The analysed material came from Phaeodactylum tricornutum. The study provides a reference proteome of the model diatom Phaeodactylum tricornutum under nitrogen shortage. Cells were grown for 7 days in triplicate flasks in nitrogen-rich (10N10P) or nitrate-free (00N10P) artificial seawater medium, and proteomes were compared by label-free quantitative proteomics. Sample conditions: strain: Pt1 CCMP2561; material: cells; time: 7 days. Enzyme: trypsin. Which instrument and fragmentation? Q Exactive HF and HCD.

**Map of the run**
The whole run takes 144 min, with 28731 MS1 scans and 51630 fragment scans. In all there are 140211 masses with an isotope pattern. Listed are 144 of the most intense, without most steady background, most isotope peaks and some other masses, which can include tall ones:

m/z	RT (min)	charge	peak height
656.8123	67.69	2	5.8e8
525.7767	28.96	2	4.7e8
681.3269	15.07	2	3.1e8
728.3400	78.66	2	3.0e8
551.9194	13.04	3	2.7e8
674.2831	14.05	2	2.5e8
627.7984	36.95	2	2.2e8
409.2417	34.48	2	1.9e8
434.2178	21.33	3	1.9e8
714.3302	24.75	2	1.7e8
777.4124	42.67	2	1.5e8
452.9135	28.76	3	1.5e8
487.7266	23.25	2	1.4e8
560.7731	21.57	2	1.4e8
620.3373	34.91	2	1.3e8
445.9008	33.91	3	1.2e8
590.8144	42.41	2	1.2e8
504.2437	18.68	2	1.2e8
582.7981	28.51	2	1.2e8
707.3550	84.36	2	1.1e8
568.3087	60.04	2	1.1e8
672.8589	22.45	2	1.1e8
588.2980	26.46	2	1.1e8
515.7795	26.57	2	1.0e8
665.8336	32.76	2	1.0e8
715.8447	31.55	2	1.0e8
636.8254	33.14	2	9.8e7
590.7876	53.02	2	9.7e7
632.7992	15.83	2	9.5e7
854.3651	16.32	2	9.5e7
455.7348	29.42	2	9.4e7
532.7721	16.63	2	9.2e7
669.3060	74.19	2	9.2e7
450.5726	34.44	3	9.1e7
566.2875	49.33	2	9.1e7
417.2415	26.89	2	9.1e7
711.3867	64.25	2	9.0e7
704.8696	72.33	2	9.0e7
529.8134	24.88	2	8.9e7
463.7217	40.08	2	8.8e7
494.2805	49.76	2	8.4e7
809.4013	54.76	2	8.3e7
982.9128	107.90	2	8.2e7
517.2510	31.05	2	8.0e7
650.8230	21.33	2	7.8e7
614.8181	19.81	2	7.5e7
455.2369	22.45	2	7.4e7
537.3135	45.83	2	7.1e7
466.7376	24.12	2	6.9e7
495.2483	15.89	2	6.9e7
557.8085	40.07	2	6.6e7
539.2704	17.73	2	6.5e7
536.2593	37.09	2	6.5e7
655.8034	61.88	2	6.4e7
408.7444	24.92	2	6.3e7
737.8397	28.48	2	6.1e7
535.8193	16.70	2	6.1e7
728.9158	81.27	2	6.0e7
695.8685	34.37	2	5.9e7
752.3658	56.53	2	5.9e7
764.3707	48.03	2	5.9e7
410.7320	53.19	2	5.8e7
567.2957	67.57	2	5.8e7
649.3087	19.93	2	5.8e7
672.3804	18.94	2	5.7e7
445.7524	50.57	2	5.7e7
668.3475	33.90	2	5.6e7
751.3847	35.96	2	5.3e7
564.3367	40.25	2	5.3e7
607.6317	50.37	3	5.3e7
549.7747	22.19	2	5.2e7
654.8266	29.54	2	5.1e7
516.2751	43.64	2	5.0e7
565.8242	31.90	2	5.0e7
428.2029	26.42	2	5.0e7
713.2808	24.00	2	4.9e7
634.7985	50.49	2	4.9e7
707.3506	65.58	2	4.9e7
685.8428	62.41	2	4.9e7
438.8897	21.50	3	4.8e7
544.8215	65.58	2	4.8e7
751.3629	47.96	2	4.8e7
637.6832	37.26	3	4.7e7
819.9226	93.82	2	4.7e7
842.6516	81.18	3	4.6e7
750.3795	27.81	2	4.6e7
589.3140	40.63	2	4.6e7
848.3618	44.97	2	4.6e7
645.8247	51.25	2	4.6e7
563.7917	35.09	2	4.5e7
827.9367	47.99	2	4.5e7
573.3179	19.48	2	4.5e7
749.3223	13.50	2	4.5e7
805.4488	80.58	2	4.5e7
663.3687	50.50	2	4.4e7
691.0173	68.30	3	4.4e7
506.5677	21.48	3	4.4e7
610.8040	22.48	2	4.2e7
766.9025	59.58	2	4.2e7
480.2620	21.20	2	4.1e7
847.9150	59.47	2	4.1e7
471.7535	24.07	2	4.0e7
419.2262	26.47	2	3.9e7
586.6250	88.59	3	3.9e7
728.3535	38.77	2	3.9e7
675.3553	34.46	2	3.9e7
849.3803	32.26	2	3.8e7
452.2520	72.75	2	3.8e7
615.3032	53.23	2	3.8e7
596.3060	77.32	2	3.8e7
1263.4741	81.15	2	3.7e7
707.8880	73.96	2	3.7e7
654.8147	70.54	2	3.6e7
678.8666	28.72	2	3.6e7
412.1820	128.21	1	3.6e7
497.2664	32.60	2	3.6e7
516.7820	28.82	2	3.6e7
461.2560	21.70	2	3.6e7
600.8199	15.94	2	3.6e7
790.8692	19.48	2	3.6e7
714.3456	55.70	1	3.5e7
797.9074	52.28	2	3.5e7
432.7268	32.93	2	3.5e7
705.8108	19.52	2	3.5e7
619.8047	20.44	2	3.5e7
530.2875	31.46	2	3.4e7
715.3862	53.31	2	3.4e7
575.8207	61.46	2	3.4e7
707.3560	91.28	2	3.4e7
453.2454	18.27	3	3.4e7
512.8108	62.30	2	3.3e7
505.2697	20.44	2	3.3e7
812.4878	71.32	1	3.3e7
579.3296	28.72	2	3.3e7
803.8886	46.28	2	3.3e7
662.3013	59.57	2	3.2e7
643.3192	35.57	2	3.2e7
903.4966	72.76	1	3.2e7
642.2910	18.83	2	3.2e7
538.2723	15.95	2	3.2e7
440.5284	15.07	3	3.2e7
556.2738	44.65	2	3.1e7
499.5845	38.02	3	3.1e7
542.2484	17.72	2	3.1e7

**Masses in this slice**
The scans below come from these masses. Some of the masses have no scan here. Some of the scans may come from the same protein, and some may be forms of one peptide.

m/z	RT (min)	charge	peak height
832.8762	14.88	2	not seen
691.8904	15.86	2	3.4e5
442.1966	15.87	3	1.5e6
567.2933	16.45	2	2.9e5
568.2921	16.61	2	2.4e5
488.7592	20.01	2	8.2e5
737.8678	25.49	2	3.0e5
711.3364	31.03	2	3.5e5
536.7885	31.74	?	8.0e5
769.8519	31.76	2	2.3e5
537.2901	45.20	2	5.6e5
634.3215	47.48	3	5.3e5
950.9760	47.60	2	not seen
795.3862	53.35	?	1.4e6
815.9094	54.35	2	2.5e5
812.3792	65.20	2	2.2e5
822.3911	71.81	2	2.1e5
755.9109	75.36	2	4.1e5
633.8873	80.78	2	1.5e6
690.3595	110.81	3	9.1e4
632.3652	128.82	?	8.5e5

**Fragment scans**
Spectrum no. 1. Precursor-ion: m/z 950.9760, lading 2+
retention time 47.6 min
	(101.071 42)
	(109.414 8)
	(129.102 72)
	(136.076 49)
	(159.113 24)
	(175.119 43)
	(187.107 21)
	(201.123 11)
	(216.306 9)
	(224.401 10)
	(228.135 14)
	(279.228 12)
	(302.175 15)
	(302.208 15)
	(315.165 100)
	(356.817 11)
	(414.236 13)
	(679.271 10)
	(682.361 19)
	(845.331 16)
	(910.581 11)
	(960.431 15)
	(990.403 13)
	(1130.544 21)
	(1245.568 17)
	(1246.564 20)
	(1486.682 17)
Annotated peaks: y1 +R = 175.119; y5 = 682.361; y7 +YD = 960.431; y9 +GI = 1130.544; y10 +D = 1245.568; b2 +SV = 187.107; b3 +Q = 315.165; b4 +V = 414.236; a2 = 159.113; int(VQ) = 228.135; imm(Q) = 101.071; imm(Y) = 136.076; y10 13C = 1246.564
Proposed sequence: SVQVLQDGIYDESYKR as its M+1 isotope
Confidence: very high

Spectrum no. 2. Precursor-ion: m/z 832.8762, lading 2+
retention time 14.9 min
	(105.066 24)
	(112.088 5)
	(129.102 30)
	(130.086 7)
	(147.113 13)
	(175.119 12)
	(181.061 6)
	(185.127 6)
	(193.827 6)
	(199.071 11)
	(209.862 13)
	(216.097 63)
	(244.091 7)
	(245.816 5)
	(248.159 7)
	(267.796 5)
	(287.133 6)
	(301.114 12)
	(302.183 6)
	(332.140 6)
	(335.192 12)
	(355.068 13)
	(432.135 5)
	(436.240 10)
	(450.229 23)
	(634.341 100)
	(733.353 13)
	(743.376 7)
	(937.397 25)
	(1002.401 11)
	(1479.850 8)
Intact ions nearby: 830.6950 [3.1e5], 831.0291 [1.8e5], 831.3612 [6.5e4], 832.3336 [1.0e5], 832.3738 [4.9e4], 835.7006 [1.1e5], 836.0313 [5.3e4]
Annotated peaks: y1 +K = 147.113; y3 +TS = 335.192; y4 +T = 436.240; y6 +PT = 634.341; b2 +SQ = 216.097; b3 +A = 287.133; y1-H2O = 129.102; y1-NH3 = 130.086; b2-NH3 = 199.071; int(AN(+0.98)G) = 244.091
Proposed sequence: SQAN(+0.98)GNDNDIPTTTSK as its M+1 isotope
Confidence: moderate
Could also be: SQANGNDN(+0.98)DIPTTTSK as its M+1 isotope (very low); SQANGN(+0.98)DNDIPTTTSK as its M+1 isotope (very low)

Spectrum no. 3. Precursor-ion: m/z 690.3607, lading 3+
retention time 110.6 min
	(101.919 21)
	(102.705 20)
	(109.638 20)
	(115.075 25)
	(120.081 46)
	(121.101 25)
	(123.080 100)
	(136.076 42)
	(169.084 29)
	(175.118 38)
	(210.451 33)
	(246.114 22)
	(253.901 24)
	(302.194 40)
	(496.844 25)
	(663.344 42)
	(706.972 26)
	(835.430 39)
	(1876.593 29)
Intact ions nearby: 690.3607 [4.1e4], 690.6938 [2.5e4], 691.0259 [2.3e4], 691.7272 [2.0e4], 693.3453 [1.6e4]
Annotated peaks: none
Proposed sequence: unidentified

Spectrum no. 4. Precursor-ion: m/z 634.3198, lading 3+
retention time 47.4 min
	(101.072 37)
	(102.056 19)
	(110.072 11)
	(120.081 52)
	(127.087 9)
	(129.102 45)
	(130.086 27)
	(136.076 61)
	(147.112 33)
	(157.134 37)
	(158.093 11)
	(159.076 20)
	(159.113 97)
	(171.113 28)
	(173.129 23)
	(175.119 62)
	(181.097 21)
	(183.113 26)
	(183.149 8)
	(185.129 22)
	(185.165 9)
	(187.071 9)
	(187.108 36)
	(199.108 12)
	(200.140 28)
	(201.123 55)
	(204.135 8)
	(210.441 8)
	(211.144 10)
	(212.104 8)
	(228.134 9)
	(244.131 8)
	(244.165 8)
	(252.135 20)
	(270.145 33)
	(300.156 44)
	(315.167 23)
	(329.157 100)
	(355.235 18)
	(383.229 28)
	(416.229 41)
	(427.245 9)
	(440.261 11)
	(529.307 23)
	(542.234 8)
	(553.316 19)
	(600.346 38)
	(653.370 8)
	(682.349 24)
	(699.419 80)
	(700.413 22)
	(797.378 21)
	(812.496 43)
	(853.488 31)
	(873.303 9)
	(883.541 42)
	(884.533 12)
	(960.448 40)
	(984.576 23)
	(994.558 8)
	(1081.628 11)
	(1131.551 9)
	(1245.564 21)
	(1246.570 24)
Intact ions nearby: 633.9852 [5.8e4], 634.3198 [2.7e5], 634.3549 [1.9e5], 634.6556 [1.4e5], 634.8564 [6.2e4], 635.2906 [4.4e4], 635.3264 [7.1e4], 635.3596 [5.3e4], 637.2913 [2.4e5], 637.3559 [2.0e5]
Annotated peaks: y1 +R = 175.119; y4 +SYK = 553.316; y5 +E = 682.349; y6 +D = 797.378; y7 +Y = 960.448; y10 +DGI = 1245.564; b2 +SV = 187.108; b3 +Q = 315.167; y1-NH3 = 158.093; a2 = 159.113; imm(Q) = 101.072; imm(E) = 102.056; imm(Y) = 136.076; y10 13C = 1246.570
Proposed sequence: SVQVLQDGIYDESYKR as its M+1 isotope
Confidence: very high

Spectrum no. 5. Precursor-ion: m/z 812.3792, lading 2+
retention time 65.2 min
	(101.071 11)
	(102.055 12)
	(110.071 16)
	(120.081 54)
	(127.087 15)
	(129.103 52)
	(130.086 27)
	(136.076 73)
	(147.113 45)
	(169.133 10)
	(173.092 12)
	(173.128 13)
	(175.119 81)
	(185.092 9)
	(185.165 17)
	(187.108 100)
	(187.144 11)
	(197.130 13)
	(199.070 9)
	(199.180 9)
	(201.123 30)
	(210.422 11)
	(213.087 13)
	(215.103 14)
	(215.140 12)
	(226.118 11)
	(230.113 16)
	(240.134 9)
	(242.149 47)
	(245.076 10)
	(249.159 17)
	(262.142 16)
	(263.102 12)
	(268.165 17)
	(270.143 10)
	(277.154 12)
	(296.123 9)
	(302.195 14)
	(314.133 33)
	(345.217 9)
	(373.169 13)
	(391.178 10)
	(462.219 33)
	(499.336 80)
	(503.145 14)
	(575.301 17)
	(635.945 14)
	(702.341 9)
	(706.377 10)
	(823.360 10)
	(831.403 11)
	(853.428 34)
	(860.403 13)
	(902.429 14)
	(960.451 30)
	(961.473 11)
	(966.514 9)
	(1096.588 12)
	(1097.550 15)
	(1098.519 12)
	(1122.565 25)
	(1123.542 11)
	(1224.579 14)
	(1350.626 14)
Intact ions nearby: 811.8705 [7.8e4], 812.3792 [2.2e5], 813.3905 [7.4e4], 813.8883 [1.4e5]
Annotated peaks: y1 +K = 147.113; y2 +D = 262.142; y3 +E = 391.178; y4 +A = 462.219; y5 +L = 575.301; b2 +DV = 215.103; y1-H2O = 129.103; y1-NH3 = 130.086; y3-H2O = 373.169; a2 = 187.108; imm(E) = 102.055
Proposed sequence: DVEDEM(+15.99)LSILAEDK as its M+1 isotope
Confidence: high

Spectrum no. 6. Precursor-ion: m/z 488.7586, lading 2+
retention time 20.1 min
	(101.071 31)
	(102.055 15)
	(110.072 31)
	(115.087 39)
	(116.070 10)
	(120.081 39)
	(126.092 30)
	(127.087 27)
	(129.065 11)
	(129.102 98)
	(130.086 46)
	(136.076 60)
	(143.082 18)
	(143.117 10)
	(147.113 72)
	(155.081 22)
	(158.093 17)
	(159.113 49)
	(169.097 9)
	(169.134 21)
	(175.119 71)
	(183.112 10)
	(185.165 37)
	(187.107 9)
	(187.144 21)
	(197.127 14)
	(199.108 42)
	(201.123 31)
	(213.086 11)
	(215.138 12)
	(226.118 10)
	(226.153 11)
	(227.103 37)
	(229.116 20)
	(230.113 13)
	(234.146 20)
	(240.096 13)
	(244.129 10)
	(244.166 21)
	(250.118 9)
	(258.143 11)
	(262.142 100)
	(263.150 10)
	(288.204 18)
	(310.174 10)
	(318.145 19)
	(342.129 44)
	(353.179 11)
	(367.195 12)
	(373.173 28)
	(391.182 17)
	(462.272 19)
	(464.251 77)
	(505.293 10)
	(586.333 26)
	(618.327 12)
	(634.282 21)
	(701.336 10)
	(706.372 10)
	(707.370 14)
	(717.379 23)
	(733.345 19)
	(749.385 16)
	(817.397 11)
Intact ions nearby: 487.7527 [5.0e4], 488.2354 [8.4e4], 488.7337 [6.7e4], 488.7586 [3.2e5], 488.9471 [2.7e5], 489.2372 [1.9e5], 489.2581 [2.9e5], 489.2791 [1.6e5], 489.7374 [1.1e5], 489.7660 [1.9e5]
Annotated peaks: y1 +K = 147.113; y2 +Y = 310.174; y3 +G = 367.195; y4 +P = 464.251; y6 +EL = 706.372; b2 +AA = 143.082; y1-H2O = 129.102; y1-NH3 = 130.086; y7-NH3 = 817.397; a2 = 115.087; int(PGY) = 318.145; imm(Q) = 101.071; imm(E) = 102.055; imm(Y) = 136.076
Proposed sequence: AAQELPGYK
Confidence: very high

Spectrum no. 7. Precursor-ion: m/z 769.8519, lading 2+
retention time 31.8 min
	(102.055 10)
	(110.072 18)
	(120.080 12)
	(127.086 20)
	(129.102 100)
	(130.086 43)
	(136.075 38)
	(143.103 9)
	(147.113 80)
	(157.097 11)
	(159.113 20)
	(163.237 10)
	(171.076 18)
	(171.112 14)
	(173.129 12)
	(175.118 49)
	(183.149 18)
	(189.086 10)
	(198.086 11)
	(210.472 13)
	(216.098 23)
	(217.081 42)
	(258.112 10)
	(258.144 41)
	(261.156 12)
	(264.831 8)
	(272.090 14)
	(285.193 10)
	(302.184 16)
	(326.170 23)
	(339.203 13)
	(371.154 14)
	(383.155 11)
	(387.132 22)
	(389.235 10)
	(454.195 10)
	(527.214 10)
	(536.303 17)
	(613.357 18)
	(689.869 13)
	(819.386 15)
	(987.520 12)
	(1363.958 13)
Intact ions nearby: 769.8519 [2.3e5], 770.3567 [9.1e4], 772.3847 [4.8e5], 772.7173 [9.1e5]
Annotated peaks: y1 +K = 147.113; y3 +IE = 389.235; y4 +F = 536.303; b2 +TD = 217.081; y1-H2O = 129.102; y1-NH3 = 130.086; y2-H2O = 258.144; a2 = 189.086; imm(E) = 102.055; imm(F) = 120.080
Proposed sequence: TDSQNADDGVFIEK
Confidence: moderate

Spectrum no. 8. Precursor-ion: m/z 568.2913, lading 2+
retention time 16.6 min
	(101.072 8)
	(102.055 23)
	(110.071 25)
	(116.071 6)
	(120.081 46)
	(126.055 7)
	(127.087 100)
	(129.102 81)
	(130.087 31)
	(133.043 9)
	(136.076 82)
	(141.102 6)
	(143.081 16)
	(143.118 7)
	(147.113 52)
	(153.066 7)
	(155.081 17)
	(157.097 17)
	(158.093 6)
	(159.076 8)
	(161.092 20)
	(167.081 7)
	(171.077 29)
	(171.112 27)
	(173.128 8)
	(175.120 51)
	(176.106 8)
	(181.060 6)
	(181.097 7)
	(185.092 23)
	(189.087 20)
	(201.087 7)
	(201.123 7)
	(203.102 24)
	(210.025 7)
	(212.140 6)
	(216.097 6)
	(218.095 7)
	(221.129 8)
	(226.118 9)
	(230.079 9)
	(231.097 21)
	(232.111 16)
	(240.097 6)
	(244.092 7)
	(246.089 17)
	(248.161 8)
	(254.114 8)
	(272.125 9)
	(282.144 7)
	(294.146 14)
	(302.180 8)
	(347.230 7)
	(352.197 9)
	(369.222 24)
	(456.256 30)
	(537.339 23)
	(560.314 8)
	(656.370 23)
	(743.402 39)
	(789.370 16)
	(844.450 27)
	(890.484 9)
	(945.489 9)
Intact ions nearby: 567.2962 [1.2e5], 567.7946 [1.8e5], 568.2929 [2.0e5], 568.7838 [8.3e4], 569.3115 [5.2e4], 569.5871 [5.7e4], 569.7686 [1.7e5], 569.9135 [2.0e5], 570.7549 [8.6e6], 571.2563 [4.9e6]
Annotated peaks: y1 +R = 175.120; y3 +PP = 369.222; y4 +S = 456.256; y6 +SL = 656.370; y7 +S = 743.402; y8 +T = 844.450; y9 +T = 945.489; b2 +TS = 189.087; y1-NH3 = 158.093; y3-NH3 = 352.197; b2-H2O = 171.077; b3-H2O = 272.125; a2 = 161.092; int(SPP) = 282.144
Proposed sequence: TSTTSSLSPPR as its M+2 isotope
Confidence: high

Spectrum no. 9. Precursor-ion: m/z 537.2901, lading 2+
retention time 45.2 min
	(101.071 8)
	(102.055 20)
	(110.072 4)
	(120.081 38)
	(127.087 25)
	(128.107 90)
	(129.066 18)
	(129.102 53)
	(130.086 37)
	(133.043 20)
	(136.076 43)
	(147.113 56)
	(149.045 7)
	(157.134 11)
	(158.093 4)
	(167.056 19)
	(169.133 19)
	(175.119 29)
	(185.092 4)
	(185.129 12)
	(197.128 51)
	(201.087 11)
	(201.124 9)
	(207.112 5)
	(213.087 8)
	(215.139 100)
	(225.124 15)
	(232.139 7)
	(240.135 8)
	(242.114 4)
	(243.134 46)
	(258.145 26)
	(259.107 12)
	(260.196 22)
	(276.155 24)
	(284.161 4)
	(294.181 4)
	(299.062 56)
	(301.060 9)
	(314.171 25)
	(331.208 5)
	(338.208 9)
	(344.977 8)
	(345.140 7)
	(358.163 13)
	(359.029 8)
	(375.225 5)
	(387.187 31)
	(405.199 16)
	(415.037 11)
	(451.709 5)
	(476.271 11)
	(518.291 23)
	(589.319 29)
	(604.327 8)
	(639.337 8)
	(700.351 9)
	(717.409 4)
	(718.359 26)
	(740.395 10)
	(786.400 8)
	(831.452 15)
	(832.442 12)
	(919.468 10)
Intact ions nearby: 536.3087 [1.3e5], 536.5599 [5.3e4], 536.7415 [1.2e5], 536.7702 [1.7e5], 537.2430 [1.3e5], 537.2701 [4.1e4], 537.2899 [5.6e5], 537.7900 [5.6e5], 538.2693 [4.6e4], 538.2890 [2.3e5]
Annotated peaks: y1 +K = 147.113; y2 +E = 276.155; y3 +E = 405.199; y5 +AI = 589.319; y6 +E = 718.359; y7 +L = 831.452; b2 +EI = 243.134; y1-H2O = 129.102; y1-NH3 = 130.086; y2-H2O = 258.145; y3-H2O = 387.187; y6-H2O = 700.351; b2-H2O = 225.124; b3-H2O = 338.208; a1 = 102.055; a2 = 215.139; int(LEA) = 314.171
Proposed sequence: EILEAIEEK
Confidence: very high

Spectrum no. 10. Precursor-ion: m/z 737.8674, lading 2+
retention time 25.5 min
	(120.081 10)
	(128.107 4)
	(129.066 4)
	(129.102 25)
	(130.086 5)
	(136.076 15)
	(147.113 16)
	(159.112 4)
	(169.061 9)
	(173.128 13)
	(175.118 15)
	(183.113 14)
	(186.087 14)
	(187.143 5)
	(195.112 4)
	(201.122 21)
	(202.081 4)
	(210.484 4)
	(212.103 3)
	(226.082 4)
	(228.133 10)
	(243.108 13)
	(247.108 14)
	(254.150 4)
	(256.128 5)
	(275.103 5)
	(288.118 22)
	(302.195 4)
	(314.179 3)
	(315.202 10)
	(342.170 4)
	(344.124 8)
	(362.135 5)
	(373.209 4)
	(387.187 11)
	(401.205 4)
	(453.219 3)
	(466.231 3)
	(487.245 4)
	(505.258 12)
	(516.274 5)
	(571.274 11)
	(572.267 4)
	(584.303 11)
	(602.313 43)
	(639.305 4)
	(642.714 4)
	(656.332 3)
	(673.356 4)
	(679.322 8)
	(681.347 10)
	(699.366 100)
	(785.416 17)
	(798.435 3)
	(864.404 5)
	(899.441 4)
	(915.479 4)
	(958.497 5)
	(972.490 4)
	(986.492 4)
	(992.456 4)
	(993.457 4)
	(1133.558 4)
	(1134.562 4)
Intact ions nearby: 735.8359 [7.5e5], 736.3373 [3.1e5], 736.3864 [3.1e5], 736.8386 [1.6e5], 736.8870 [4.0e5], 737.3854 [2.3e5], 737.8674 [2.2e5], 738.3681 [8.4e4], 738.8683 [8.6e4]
Annotated peaks: y1 +K = 147.113; y3 +PA = 315.202; y6 +GGS = 516.274; y9 +PTA = 785.416; y11 +SN = 986.492; y12 +F = 1133.558; b2 +GQ = 186.087; b3 +G = 243.108; y1-H2O = 129.102; y1-NH3 = 130.086; y2-NH3 = 201.122; b2-NH3 = 169.061; b3-NH3 = 226.082; int(GGS) = 202.081; int(SPA) = 256.128; imm(F) = 120.081; y12 13C = 1134.562
Proposed sequence: GQGVFSNPTAGGSPAK
Confidence: very high
Likely interfering peptide: VTADLSSVPPPSSSK/2 at m/z 736.38, with b4 = 387.187; y5 = 505.258; y6 = 602.313; y7 = 699.366; y8 = 798.435

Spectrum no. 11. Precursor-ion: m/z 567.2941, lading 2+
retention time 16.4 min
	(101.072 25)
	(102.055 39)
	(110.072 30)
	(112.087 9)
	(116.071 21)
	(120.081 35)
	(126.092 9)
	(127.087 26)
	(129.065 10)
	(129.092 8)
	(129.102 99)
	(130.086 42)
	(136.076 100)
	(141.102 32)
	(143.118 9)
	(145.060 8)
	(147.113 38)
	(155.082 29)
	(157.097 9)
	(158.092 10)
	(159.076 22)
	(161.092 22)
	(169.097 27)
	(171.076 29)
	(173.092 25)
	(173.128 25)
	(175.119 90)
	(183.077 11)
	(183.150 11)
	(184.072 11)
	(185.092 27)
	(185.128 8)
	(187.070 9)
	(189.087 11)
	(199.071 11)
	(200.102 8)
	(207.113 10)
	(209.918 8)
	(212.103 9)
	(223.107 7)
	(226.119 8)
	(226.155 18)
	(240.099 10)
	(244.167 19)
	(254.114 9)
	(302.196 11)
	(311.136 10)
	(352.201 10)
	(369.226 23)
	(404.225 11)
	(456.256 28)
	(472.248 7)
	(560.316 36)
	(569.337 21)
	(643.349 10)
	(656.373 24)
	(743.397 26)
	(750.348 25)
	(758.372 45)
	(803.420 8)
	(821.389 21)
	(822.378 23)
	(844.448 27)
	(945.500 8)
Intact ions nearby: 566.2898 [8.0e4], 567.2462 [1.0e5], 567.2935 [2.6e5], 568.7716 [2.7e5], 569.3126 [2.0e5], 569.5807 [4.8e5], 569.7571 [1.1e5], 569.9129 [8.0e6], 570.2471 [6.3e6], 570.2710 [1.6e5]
Annotated peaks: y1 +R = 175.119; y3 +PP = 369.226; y4 +S = 456.256; y5 +L = 569.337; y6 +S = 656.373; y7 +S = 743.397; y8 +T = 844.448; y9 +T = 945.500; b2 +TS = 189.087; y1-NH3 = 158.092; y3-NH3 = 352.201; b2-H2O = 171.076; a2 = 161.092; imm(R-NH3) = 112.087
Proposed sequence: TSTTSSLSPPR
Confidence: very high

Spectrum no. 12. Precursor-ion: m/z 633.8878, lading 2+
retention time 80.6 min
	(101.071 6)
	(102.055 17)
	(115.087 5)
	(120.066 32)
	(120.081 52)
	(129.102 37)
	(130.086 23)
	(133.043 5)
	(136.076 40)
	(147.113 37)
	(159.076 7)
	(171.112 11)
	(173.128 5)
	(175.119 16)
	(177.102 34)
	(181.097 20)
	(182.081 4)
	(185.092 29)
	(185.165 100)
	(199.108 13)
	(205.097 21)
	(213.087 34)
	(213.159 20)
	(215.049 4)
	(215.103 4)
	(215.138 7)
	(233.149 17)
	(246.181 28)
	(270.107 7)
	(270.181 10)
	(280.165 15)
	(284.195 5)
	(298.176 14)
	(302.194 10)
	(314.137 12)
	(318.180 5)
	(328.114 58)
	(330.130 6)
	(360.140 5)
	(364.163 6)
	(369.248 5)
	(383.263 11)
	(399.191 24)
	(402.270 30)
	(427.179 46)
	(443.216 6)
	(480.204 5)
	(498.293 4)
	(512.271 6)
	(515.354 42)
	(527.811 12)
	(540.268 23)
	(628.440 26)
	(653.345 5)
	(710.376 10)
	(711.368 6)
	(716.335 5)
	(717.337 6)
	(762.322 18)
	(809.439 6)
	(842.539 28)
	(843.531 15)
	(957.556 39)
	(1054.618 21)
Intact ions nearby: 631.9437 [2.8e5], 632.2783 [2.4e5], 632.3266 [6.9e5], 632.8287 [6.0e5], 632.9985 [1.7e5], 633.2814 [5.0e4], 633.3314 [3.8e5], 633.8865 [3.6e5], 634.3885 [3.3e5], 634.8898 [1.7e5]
Annotated peaks: y1 +K = 147.113; y2 +V = 246.181; y4 +GV = 402.270; y5 +I = 515.354; y6 +I = 628.440; y8 +DV = 842.539; y9 +D = 957.556; y10 +P = 1054.618; y10++ = 527.811; b2 +LV = 213.159; b5 +PDD = 540.268; y1-H2O = 129.102; y1-NH3 = 130.086; a2 = 185.165; a5 = 512.271; int(IGV) = 270.181; int(IIG) = 284.195; int(PDD) = 328.114; int(DDV) = 330.130; int(IGVV) = 369.248; int(VIIG) = 383.263; int(VPDD) = 427.179; int(DDVI) = 443.216; int(PDDVII) = 653.345
Proposed sequence: LVPDDVIIGVVK
Confidence: very high

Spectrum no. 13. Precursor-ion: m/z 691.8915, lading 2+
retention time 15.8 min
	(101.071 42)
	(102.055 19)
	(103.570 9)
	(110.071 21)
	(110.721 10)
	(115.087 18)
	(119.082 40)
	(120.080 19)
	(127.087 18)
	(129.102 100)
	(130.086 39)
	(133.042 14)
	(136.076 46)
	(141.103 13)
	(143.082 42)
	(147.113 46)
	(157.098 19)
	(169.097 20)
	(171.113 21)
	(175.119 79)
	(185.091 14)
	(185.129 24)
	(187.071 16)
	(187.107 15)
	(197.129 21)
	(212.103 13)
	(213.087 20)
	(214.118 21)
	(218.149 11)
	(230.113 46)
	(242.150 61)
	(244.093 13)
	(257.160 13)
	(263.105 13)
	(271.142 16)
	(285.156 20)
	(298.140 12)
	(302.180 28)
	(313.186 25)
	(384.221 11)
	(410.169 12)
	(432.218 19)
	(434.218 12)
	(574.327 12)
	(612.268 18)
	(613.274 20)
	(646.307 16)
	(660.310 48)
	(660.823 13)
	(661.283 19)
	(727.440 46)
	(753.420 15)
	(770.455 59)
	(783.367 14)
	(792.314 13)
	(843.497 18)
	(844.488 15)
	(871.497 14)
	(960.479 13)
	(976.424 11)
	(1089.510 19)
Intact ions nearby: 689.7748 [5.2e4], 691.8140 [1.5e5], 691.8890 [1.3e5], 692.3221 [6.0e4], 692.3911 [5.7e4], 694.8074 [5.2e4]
Annotated peaks: y1 +K = 147.113; y2 +A = 218.149; y5 +GK(+43.01)Q = 574.327; y7 +PV = 770.455; y8 +T = 871.497; b2 +AA = 143.082; b3 +V = 242.150; b4 +A = 313.186; b5 +A = 384.221; y1-H2O = 129.102; y1-NH3 = 130.086; y7-NH3 = 753.420; a2 = 115.087; imm(Q) = 101.071
Proposed sequence: AAVAAQTPVGK(+43.01)QAK
Confidence: high

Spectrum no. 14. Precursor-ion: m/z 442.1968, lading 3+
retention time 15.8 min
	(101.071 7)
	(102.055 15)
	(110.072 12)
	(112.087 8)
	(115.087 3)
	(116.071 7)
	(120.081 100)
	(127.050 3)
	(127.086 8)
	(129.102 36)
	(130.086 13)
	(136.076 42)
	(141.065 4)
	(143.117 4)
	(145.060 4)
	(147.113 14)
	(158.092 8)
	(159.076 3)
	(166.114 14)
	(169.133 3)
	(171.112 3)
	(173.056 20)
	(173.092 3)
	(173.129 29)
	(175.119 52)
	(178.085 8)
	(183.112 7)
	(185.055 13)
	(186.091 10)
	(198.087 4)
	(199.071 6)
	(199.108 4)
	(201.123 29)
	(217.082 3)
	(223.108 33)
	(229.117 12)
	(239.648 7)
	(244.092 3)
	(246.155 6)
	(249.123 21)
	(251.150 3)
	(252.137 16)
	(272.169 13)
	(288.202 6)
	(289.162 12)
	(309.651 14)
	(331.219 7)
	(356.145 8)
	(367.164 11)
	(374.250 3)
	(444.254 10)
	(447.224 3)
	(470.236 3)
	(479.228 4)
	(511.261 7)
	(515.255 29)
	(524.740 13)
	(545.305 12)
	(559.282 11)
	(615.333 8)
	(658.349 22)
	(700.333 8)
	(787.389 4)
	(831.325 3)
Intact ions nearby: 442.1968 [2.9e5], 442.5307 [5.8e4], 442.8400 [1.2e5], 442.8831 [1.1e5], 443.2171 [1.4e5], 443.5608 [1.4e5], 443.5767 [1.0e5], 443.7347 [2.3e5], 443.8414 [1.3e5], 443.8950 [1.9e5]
Annotated peaks: y1 +R = 175.119; y2 +R = 331.219; y2++ = 166.114; y4++ +GD = 252.137; y5++ +D = 309.651; y6++ +D = 367.164; y9++ +SID = 524.740; y1-NH3 = 158.092; y7-NH3 = 831.325; a2 = 249.123; imm(E) = 102.055; imm(R-NH3) = 112.087; imm(F) = 120.081
Proposed sequence: FESIDDDGDRR
Confidence: high

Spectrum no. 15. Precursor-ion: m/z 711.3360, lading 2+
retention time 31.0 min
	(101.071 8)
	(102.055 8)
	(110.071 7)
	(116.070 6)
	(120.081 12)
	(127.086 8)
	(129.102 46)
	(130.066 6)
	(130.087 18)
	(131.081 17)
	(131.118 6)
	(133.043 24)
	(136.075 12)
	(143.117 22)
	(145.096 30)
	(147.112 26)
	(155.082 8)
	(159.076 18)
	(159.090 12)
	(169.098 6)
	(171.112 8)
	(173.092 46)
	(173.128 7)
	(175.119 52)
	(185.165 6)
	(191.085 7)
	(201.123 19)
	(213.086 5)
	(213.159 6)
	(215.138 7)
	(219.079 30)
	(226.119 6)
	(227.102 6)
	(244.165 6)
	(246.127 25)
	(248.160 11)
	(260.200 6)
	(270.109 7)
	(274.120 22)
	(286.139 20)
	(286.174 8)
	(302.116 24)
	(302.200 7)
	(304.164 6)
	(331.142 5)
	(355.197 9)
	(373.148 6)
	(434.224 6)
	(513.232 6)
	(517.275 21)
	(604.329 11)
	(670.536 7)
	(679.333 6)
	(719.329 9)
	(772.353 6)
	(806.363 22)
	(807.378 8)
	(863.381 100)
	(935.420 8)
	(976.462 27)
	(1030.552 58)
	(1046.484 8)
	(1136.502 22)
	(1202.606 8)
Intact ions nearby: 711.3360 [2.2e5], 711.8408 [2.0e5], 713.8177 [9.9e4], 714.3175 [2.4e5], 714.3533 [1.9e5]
Annotated peaks: y1 +R = 175.119; y4 +EVN = 517.275; y6 +SD = 719.329; y7 +S = 806.363; y8 +G = 863.381; y9 +L = 976.462; y10 +C(+57.02) = 1136.502; b2 +TA = 173.092; b3 +L = 286.174; b2-H2O = 155.082; b8-H2O = 772.353; a2 = 145.096; int(C(+57.02)LG) = 331.142; imm(E) = 102.055; imm(C(cam)) = 133.043
Proposed sequence: TALC(+57.02)LGSSDEVNR
Confidence: very high

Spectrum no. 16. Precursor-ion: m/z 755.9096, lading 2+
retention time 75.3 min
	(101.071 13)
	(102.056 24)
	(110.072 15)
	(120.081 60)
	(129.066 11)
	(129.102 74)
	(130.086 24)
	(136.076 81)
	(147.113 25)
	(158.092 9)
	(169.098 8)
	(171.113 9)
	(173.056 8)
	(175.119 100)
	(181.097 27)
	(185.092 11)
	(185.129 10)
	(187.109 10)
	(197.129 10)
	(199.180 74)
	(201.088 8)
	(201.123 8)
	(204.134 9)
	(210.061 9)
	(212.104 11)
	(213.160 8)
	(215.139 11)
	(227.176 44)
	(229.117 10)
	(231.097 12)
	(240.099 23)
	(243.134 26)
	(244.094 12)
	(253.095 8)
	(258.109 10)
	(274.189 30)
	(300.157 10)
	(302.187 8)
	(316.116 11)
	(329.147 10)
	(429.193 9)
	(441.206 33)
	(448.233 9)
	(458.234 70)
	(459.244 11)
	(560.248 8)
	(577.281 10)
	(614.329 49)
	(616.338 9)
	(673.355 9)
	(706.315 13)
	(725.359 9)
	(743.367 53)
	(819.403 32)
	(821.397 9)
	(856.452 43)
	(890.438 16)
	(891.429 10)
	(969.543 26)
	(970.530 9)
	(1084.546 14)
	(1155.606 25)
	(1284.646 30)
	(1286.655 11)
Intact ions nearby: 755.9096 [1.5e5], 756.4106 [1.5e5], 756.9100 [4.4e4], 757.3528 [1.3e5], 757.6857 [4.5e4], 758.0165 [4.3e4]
Annotated peaks: y1 +R = 175.119; y4 +PAD = 458.234; y6 +GV = 614.329; y7 +E = 743.367; y8 +L = 856.452; y9 +L = 969.543; y10 +D = 1084.546; y11 +A = 1155.606; y12 +E = 1284.646; b2 +IL = 227.176; y1-NH3 = 158.092; y4-NH3 = 441.206; y7-H2O = 725.359; a2 = 199.180; int(PA) = 169.098; int(VP) = 197.129; int(EA) = 201.088; int(DL-CO) = 201.123; int(LE-CO) = 215.139; int(DL) = 229.117; int(LE) = 243.134; int(ADL) = 300.157; int(EAD) = 316.116; imm(E) = 102.056
Proposed sequence: ILEADLLEGVPADR
Confidence: very high

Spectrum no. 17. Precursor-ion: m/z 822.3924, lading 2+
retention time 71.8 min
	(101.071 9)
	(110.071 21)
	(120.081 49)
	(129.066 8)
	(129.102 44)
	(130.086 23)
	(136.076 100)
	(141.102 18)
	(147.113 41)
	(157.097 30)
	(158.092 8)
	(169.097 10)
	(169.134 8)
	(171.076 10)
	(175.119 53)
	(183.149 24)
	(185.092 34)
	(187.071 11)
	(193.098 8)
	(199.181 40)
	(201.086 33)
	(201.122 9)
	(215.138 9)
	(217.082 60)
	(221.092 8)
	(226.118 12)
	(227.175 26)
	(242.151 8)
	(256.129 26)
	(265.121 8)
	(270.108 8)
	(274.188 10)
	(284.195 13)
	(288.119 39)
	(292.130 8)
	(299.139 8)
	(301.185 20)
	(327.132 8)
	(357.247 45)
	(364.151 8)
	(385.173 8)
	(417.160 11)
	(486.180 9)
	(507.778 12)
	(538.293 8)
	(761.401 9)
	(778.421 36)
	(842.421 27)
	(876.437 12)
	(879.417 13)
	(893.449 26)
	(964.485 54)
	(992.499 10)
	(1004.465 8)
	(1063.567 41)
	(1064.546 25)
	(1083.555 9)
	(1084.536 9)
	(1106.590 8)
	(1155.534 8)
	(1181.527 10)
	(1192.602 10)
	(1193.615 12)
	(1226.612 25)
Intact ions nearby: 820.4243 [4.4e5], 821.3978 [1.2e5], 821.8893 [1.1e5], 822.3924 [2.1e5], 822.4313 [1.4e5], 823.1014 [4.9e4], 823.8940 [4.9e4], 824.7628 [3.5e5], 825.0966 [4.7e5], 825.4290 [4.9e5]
Annotated peaks: y1 +R = 175.119; y6 = 778.421; y7 +D = 893.449; y8 +A = 964.485; y9 +V = 1063.567; y10 +Y = 1226.612; b2 +TD = 217.082; b3 +A = 288.119; b4 +E = 417.160; y1-NH3 = 158.092; y6-NH3 = 761.401; b3-H2O = 270.108; int(DA) = 187.071; int(AE) = 201.086; int(QL) = 242.151; int(AEY) = 364.151; imm(Q) = 101.071; imm(F) = 120.081; imm(Y) = 136.076
Proposed sequence: TDAEYVADQLQSFR as its M+1 isotope
Confidence: very high

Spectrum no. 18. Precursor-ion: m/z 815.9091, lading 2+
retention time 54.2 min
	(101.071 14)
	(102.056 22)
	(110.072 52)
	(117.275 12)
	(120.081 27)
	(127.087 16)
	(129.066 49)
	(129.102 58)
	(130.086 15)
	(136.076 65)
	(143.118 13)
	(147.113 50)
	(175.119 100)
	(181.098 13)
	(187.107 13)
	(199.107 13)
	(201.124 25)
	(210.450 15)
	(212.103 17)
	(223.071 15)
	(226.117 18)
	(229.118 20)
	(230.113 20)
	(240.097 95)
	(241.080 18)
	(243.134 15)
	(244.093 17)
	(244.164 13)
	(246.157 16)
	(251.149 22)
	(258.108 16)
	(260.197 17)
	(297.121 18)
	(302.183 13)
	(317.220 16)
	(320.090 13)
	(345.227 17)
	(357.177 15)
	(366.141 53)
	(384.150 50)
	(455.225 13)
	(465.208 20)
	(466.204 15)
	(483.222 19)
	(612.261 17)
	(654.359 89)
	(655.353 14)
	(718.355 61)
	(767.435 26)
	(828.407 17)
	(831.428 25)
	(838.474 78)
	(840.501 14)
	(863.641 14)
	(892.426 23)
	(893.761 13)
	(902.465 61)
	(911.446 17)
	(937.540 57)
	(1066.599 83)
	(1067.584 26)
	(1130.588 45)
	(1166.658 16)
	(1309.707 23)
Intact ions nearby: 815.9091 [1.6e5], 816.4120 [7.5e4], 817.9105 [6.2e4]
Annotated peaks: y1 +R = 175.119; y3 +GL = 345.227; y6 +PM(+15.99)E = 718.355; y7 +L = 831.428; y8 +A = 902.465; y10 +EV = 1130.588; b2 +EQ = 258.108; y6-CH4SO = 654.359; y7-CH4SO = 767.435; y8-CH4SO = 838.474; y9-CH4SO = 937.540; y13-CH4SO = 1309.707; b2-H2O = 240.097; b2-NH3 = 241.080; b3-H2O = 297.121; b4-H2O = 384.150; b5-H2O = 483.222; b6-H2O = 612.261; a1 = 102.056; a2 = 230.113; imm(Q) = 101.071
Proposed sequence: EQGSVEVALPM(+15.99)EGLR
Confidence: very high

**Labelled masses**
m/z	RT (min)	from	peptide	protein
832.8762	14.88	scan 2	SQAN(+0.98)GNDNDIPTTTSK as its M+1 isotope (uncertain)	Uncharacterized protein (B7FRV5)
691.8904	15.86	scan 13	AAVAAQTPVGK(+43.01)QAK	ADK
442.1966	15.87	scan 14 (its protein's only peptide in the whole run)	FESIDDDGDRR	EF-hand domain-containing protein (A0A8J9TGK5) (rests on one peptide)
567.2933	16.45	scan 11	TSTTSSLSPPR	Uncharacterized protein (B7FRV5)
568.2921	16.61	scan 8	TSTTSSLSPPR as its M+2 isotope	Uncharacterized protein (B7FRV5)
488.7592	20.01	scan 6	AAQELPGYK	Fructose-bisphosphatase (A0A8J9SWP9)
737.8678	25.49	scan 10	GQGVFSNPTAGGSPAK	Fructose-bisphosphatase (A0A8J9SWP9)
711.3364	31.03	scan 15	TALC(+57.02)LGSSDEVNR	Fructose-bisphosphatase (A0A8J9SWP9)
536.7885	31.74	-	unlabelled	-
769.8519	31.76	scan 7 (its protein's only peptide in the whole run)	TDSQNADDGVFIEK (uncertain)	Transcription factor MYC/MYB N-terminal domain-containing protein (A0A8J9TAR8), if the peptide is right (rests on one peptide)
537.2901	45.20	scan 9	EILEAIEEK	ADK
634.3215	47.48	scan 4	SVQVLQDGIYDESYKR as its M+1 isotope	Uncharacterized protein (B7FRV5)
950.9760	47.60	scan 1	SVQVLQDGIYDESYKR as its M+1 isotope	Uncharacterized protein (B7FRV5)
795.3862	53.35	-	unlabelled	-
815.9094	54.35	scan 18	EQGSVEVALPM(+15.99)EGLR	Uncharacterized protein (B7FRV5)
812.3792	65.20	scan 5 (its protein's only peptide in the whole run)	DVEDEM(+15.99)LSILAEDK as its M+1 isotope	Transcription factor MYC/MYB N-terminal domain-containing protein (A0A8J9TAR8) (rests on one peptide)
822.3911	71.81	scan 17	TDAEYVADQLQSFR as its M+1 isotope	Uncharacterized protein (B7FRV5)
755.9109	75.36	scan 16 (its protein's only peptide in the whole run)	ILEADLLEGVPADR	ATP-citrate synthase (A0A8J9S2J9) (rests on one peptide)
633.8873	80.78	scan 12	LVPDDVIIGVVK	ADK
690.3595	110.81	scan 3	unlabelled	-
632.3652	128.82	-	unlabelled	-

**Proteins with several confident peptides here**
- Scans 1, 2, 4, 8, 11, 17 and 18: 5 peptides of Uncharacterized protein (PHATRDRAFT_43322, B7FRV5). These scans cover residues 141-151, 242-257, 293-306, 338-353 and 618-632 of its 726 residues.
- Scans 6, 10 and 15: 3 peptides of Fructose-bisphosphatase (PTTT1_LOCUS241, A0A8J9SWP9). These scans cover residues 146-154, 184-199 and 241-253 of its 260 residues.
- Scans 9, 12 and 13: 3 peptides of Kinase adenylate kinase (ADK, B7FYD8). These scans cover residues 140-153, 161-172 and 301-309 of its 316 residues.